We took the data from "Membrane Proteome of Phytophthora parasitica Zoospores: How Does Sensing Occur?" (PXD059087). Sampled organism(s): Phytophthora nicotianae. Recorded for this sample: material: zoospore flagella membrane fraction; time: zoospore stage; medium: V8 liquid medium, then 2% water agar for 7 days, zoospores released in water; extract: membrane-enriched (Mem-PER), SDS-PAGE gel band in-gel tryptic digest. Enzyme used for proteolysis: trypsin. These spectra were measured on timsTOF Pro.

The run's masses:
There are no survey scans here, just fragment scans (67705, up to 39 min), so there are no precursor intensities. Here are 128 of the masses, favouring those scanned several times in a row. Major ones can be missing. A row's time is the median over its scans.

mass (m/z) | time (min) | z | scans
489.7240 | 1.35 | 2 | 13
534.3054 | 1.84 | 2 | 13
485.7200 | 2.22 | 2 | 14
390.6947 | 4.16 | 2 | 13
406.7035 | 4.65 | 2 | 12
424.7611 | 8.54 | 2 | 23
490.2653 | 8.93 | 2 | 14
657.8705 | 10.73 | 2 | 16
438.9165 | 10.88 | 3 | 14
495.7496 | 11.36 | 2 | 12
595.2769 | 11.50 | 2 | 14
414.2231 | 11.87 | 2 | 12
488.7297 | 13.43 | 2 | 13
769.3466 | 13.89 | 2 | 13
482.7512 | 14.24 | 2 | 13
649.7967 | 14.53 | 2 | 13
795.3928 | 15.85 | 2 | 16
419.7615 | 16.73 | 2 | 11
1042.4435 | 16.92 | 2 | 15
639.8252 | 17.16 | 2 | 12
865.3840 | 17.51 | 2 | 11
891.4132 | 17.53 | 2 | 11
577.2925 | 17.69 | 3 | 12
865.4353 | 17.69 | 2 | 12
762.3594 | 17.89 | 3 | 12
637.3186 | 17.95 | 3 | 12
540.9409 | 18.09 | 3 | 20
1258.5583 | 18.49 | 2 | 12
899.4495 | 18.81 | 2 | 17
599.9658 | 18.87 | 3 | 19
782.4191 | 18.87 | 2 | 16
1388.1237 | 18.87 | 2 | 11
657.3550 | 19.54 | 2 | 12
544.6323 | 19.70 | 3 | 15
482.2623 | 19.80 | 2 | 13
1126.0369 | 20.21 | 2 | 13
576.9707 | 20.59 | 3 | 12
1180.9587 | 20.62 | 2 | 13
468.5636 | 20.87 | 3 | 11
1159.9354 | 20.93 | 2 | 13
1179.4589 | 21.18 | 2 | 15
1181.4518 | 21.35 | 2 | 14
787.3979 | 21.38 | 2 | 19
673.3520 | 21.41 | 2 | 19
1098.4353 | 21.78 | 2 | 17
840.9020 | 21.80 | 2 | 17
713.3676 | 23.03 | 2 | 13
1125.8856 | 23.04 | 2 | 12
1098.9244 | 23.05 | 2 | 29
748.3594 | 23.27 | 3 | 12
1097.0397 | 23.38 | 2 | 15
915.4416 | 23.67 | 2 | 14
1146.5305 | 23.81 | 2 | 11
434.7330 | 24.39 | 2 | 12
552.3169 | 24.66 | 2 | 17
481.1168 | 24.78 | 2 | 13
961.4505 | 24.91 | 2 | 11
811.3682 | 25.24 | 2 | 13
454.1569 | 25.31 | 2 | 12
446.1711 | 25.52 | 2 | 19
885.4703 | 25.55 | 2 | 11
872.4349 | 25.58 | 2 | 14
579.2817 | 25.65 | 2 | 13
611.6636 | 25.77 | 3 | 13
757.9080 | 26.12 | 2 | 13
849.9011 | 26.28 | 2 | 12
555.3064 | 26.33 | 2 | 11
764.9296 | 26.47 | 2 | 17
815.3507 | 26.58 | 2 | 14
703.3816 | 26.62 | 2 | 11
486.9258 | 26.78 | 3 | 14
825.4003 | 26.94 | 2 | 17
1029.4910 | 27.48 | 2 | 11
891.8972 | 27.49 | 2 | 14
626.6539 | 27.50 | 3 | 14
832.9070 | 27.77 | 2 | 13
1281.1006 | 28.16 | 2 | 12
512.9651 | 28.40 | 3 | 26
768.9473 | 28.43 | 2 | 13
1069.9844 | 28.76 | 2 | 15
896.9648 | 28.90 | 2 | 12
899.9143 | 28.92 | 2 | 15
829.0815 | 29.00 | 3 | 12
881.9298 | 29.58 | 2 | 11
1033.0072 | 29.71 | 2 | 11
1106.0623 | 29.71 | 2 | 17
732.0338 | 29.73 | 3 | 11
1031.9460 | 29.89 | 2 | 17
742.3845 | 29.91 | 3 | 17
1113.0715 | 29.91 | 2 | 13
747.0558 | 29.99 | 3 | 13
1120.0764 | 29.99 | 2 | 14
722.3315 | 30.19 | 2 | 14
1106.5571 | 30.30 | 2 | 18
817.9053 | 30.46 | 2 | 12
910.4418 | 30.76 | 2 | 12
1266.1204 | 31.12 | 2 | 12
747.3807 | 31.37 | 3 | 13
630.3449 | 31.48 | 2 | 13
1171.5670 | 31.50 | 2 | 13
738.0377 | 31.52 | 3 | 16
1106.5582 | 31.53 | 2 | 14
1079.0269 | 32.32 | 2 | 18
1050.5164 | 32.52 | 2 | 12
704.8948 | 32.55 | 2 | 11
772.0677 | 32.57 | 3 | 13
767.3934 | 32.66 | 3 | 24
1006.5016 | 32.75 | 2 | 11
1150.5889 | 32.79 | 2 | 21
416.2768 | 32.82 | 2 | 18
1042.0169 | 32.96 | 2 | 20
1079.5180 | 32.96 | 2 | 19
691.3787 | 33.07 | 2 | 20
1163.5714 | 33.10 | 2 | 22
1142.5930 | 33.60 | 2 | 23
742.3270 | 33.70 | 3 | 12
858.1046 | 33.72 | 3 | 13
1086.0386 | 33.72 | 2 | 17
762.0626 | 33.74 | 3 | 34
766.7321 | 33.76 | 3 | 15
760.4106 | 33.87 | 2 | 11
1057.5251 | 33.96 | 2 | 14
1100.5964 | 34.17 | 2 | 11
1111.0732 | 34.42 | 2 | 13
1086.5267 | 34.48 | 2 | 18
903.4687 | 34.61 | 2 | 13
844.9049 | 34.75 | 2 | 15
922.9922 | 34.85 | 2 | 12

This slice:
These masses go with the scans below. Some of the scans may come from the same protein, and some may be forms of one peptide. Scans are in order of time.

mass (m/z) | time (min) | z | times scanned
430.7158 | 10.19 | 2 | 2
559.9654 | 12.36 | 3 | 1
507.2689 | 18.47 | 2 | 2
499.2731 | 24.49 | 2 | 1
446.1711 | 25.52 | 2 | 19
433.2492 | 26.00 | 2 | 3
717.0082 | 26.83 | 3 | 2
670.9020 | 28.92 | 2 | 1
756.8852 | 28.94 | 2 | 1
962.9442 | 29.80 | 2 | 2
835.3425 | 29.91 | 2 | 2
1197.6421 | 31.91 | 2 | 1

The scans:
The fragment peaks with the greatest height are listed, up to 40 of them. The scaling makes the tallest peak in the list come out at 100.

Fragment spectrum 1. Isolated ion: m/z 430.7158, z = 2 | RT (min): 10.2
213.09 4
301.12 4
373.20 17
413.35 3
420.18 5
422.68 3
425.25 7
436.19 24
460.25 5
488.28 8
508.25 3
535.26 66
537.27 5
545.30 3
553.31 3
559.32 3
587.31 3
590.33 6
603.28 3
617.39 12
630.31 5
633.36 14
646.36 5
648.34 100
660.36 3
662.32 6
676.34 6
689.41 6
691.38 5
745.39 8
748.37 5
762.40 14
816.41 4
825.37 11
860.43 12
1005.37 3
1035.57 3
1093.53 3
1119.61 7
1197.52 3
Match: DPLVC[Carbamidomethyl]EK
Assignment confidence: 0.98
From: Superoxide dismutase copper/zinc binding domain-containing protein (L915_16313, W2G332)
Annotation:
ion	m/z
y3	436.19
y4	535.26
y5	648.34
y6	745.39
b2	213.09
precursor	860.43

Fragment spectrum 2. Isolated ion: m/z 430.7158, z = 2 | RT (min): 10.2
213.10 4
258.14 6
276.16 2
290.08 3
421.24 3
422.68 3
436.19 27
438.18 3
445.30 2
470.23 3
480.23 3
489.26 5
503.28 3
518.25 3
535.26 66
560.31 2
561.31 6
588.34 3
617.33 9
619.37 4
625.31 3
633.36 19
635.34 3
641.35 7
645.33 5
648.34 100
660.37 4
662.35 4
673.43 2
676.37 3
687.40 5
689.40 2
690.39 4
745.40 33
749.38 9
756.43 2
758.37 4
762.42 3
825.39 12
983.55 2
Same precursor as scan 1 and at about the same time. The peaks in common include scan 1's y3, y4, y5 and y6.
Match: DPLVC[Carbamidomethyl]EK
Assignment confidence: 0.99
From: Superoxide dismutase copper/zinc binding domain-containing protein (L915_16313, W2G332)
Annotation:
ion	m/z
y2	276.16
y3	436.19
y4	535.26
y5	648.34
y6	745.40
y2-H2O	258.14

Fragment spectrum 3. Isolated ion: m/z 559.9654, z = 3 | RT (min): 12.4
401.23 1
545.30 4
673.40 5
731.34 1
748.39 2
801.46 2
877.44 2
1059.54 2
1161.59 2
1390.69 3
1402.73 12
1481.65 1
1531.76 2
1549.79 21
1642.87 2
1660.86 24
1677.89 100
Match: KFELTEEQKQEIR
Assignment confidence: 0.99
From: Amino Acid/Auxin Permease (AAAP) Family (AM587_10010778, W2IZM9)
Annotation:
ion	m/z
y4	545.30
y5	673.40
y6	801.46
y6 2+	401.23
y8	1059.54
y11	1402.73
y12	1549.79
b6	748.39
b7	877.44
b11	1390.69
y12-H2O	1531.76
precursor	1677.89

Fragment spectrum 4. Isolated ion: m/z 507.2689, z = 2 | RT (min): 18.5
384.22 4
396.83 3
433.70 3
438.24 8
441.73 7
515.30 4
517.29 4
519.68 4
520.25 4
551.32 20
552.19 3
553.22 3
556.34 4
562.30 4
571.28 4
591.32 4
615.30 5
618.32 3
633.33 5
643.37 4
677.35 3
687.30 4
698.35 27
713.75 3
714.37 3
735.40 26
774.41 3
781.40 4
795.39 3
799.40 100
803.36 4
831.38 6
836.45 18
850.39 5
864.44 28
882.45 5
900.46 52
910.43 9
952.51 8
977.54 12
Match: ITTM[Oxidation]IGFSK
Assignment confidence: 0.99
From: Phenol acid carboxylase (AM587_10006366, W2GN33)
Annotation:
ion	m/z
y4	438.24
y5	551.32
y6	698.35
y7	799.40
y8	900.46
b6	633.33
y7-CH4SO	735.40
y7-H2O	781.40
y8-CH4SO	836.45
y8-H2O	882.45
y8-H2O 2+	441.73

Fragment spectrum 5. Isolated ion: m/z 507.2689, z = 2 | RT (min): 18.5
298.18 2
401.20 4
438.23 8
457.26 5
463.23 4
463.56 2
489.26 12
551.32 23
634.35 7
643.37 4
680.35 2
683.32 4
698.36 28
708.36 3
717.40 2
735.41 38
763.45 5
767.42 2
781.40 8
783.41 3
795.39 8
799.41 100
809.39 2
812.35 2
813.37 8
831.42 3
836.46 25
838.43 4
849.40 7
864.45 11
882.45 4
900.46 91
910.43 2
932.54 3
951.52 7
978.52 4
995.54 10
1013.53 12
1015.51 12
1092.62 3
The same precursor as scan 4 and at about the same time. The peaks in common include that scan's y4, y5, y6, y7 and y8.
Match: ITTM[Oxidation]IGFSK
Assignment confidence: 0.99
From: Phenol acid carboxylase (AM587_10006366, W2GN33)
Annotation:
ion	m/z
y4	438.23
y5	551.32
y6	698.36
y7	799.41
y8	900.46
b4	463.23
y6-H2O	680.35
y7-CH4SO	735.41
y7-H2O	781.40
y8-CH4SO	836.46
y8-H2O	882.45
b3-H2O	298.18
precursor	1013.53

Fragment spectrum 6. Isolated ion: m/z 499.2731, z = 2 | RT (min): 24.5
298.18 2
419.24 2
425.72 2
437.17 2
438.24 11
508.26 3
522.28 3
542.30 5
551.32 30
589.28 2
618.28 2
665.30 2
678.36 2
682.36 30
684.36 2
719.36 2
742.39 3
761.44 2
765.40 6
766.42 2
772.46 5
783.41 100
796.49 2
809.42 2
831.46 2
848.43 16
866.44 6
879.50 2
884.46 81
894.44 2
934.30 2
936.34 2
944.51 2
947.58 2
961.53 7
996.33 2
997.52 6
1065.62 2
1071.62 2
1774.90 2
Compared with scan 4, this peptide measures about 15.99 Da lighter. Shared peaks include scan 4's y4 and y5. Moved by the same mass: that scan's y6 to 682.36, y7 to 783.41, y8 to 884.46.
Match: ITTMIGFSK
Assignment confidence: 0.99
From: Phenol acid carboxylase (AM587_10006366, W2GN33)
Annotation:
ion	m/z
y4	438.24
y5	551.32
y6	682.36
y7	783.41
y8	884.46
y7-H2O	765.40
b3-H2O	298.18
b5-H2O	542.30

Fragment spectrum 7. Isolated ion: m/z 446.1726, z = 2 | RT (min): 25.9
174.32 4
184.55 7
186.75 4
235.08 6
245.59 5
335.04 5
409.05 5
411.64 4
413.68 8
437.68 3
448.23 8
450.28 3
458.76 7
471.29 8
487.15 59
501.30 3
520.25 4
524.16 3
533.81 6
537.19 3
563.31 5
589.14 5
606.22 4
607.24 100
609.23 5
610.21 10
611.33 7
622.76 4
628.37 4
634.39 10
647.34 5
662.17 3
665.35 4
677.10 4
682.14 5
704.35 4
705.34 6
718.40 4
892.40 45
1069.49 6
Match: none found

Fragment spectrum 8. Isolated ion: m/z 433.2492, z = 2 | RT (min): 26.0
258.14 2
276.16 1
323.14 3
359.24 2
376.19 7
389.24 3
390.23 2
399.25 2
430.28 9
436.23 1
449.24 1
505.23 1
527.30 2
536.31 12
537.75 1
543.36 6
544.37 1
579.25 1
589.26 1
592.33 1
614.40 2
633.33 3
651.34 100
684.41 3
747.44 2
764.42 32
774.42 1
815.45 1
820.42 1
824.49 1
Match: no confident match

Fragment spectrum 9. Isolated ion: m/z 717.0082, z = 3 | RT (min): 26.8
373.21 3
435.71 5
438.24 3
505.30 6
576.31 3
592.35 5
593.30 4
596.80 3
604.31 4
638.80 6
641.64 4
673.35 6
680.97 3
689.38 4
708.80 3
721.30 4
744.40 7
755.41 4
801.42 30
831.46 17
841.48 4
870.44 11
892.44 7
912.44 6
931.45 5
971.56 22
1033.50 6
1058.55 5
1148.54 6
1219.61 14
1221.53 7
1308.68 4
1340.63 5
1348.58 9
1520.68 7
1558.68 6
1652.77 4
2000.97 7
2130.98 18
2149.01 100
Match: DLHLLYDYDAEGADGKPEK
Assignment confidence: 0.99
From: Phenol acid carboxylase (AM587_10006366, W2GN33)
Annotation:
ion	m/z
y3	373.21
y6	673.35
y7	744.40
y8	801.42
y16 2+	892.44
b5	592.35
b6	755.41
b7	870.44
b7 2+	435.71
b8	1033.50
b9	1148.54
y9-H2O	912.44
y15-H2O	1652.77
precursor	2149.01

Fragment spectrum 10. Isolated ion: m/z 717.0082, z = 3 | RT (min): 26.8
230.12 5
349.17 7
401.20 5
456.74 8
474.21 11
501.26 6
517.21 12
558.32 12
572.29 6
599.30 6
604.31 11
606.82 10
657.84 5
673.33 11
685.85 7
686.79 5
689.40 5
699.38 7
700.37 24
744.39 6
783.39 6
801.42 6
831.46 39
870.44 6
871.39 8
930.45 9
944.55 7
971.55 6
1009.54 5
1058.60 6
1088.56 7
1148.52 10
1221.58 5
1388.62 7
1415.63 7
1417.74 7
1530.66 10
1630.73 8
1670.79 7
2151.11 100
The same precursor as scan 9 and at about the same time. Recurring here: that scan's b7, b9, y7 and y8.
Match: DLHLLYDYDAEGADGKPEK
Assignment confidence: 0.90
From: Phenol acid carboxylase (AM587_10006366, W2GN33)
Annotation:
ion	m/z
y5	558.32
y7	744.39
y8	801.42
y8 2+	401.20
y9	930.45
y15	1670.79
b7	870.44
b9	1148.52
y8-H2O	783.39
b15-H2O	1630.73

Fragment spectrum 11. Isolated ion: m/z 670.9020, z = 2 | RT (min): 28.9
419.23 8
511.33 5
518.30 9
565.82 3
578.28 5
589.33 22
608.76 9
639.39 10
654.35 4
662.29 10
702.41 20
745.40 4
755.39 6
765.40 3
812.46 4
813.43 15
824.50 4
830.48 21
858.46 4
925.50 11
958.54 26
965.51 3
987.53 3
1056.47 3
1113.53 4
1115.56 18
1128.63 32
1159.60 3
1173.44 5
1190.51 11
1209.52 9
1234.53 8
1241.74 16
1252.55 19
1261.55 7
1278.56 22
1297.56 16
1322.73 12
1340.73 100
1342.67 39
Match: VLGLQQIAVGGASK
Assignment confidence: 0.99
From: VOC domain-containing protein (L915_00632, W2HNH2)
Annotation:
ion	m/z
y5	419.23
y6	518.30
y7	589.33
y8	702.41
y9	830.48
y10	958.54
y12	1128.63
y13	1241.74
b5	511.33
b6	639.39
y9-H2O	812.46

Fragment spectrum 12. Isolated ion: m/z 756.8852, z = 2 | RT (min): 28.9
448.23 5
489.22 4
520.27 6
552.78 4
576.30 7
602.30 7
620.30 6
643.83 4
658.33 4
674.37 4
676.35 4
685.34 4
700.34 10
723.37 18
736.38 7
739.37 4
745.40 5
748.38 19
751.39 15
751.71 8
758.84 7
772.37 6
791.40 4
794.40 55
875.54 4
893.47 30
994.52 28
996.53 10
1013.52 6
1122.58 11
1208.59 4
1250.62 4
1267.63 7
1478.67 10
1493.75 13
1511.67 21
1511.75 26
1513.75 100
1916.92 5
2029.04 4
Match: LNYQTVAFQC[Carbamidomethyl]IR
Assignment confidence: 0.99
From: Phenol acid carboxylase (AM587_10006366, W2GN33)
Annotation:
ion	m/z
y3	448.23
y4	576.30
y5	723.37
y6	794.40
y7	893.47
y8	994.52
y9	1122.58
y11 2+	700.34
b5	620.30
y9-H2O 2+	552.78
y10-H2O	1267.63
b5-H2O	602.30
precursor-NH3 2+	748.38

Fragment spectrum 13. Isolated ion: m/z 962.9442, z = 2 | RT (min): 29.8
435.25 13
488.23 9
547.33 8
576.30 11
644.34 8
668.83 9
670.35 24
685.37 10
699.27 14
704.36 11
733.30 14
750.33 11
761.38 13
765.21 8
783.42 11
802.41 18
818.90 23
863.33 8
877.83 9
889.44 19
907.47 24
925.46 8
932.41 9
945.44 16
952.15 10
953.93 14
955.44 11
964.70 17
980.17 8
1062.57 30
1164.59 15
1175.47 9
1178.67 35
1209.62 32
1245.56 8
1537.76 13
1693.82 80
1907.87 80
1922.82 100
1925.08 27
Match: AC[Carbamidomethyl]GPNSEFVGTEEC[Propionamide]LLK
Assignment confidence: 0.35
From: Superoxide dismutase copper/zinc binding domain-containing protein (L915_16313, W2G332), if the peptide is right
Annotation:
ion	m/z
y4	547.33
y9	1062.57
y10	1209.62
y14 2+	818.90
y15	1693.82
b8	863.33
y7-NH3	889.44
y12-H2O 2+	704.36
y13-H2O 2+	761.38
precursor-H2O 2+	953.93

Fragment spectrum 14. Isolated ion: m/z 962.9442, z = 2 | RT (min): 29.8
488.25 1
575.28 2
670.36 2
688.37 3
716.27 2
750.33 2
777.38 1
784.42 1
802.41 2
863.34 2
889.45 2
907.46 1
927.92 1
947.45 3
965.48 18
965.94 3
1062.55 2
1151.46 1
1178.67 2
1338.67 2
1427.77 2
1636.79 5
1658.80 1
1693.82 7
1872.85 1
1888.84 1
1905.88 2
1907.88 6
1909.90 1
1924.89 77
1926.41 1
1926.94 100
Match: AC[Carbamidomethyl]GPNSEFVGTEE[Methyl]C[Carbamidomethyl]LLK
Assignment confidence: 0.20
Next best: AC[Carbamidomethyl]GPNSEFVGTE[Methyl]EC[Carbamidomethyl]LLK (0.20)
The site of the modification is ambiguous.
From: Superoxide dismutase copper/zinc binding domain-containing protein (L915_16313, W2G332), if the peptide is right
Annotation (top candidate):
ion	m/z
y9	1062.55
y11	1338.67
y14	1636.79
y15	1693.82
b7	716.27
b8	863.34
y7-NH3	889.45
precursor	1924.89

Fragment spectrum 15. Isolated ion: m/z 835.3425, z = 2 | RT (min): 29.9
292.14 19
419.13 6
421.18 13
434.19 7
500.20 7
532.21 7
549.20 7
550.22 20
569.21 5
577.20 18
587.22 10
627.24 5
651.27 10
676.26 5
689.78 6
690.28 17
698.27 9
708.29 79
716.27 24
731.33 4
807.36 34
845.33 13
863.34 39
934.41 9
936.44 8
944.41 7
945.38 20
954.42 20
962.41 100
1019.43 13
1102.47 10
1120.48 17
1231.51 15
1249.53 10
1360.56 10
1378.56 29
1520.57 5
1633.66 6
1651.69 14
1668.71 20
Match: AC[Carbamidomethyl]GPNSEFVGTEEC[Carbamidomethyl]L
Assignment confidence: 0.99
From: Superoxide dismutase copper/zinc binding domain-containing protein (L915_16313, W2G332)
Annotation:
ion	m/z
y2	292.14
y3	421.18
y4	550.22
y5	651.27
y6	708.29
y7	807.36
y8	954.42
b5	500.20
b6	587.22
b7	716.27
b8	863.34
b9	962.41
b10	1019.43
b11	1120.48
b12	1249.53
b13	1378.56
y4-H2O	532.21
y6-H2O	690.28
b6-H2O	569.21
b7-H2O	698.27
b8-H2O	845.33
b9-H2O	944.41
b9-NH3	945.38
b11-H2O	1102.47
b12-H2O	1231.51
b13-H2O	1360.56
b14-H2O	1520.57
int EEC[Carbamidomethyl]	419.13

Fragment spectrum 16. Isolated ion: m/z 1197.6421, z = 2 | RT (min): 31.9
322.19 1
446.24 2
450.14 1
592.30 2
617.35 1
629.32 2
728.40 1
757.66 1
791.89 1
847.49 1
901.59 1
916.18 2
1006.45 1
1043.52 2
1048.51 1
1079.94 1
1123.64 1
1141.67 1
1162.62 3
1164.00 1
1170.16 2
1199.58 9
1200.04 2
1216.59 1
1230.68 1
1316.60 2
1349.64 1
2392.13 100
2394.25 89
Match: no confident match

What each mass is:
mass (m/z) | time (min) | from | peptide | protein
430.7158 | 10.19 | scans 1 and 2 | DPLVC[Carbamidomethyl]EK | Superoxide dismutase copper/zinc binding domain-containing protein (W2G332)
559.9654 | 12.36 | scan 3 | KFELTEEQKQEIR | Amino Acid/Auxin Permease (AAAP) Family (W2IZM9)
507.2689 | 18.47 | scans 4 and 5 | ITTM[Oxidation]IGFSK | Phenol acid carboxylase (W2GN33)
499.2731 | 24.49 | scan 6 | ITTMIGFSK | Phenol acid carboxylase (W2GN33)
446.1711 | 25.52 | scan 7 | not assigned | -
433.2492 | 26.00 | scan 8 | not assigned | -
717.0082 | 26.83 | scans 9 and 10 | DLHLLYDYDAEGADGKPEK | Phenol acid carboxylase (W2GN33)
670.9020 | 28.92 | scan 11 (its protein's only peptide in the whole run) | VLGLQQIAVGGASK | VOC domain-containing protein (W2HNH2) (rests on one peptide)
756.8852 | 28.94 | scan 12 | LNYQTVAFQC[Carbamidomethyl]IR | Phenol acid carboxylase (W2GN33)
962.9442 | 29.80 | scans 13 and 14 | AC[Carbamidomethyl]GPNSEFVGTEEC[Propionamide]LLK (only a guess) | Superoxide dismutase copper/zinc binding domain-containing protein (W2G332), if the peptide is right
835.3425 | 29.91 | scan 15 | AC[Carbamidomethyl]GPNSEFVGTEEC[Carbamidomethyl]L | Superoxide dismutase copper/zinc binding domain-containing protein (W2G332)
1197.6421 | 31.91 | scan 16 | not assigned | -

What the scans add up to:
- Scans 1, 2 and 15: 2 peptides of Superoxide dismutase copper/zinc binding domain-containing protein (L915_16313, W2G332). These scans cover residues 200-214 and 230-236 of its 308 residues. Scans 13 and 14 may belong here too.
- Scans 4, 5, 6, 9, 10 and 12: 3 peptides of Phenol acid carboxylase (AM587_10006366, W2GN33). These scans cover residues 24-42, 68-79 and 107-115 of its 178 residues.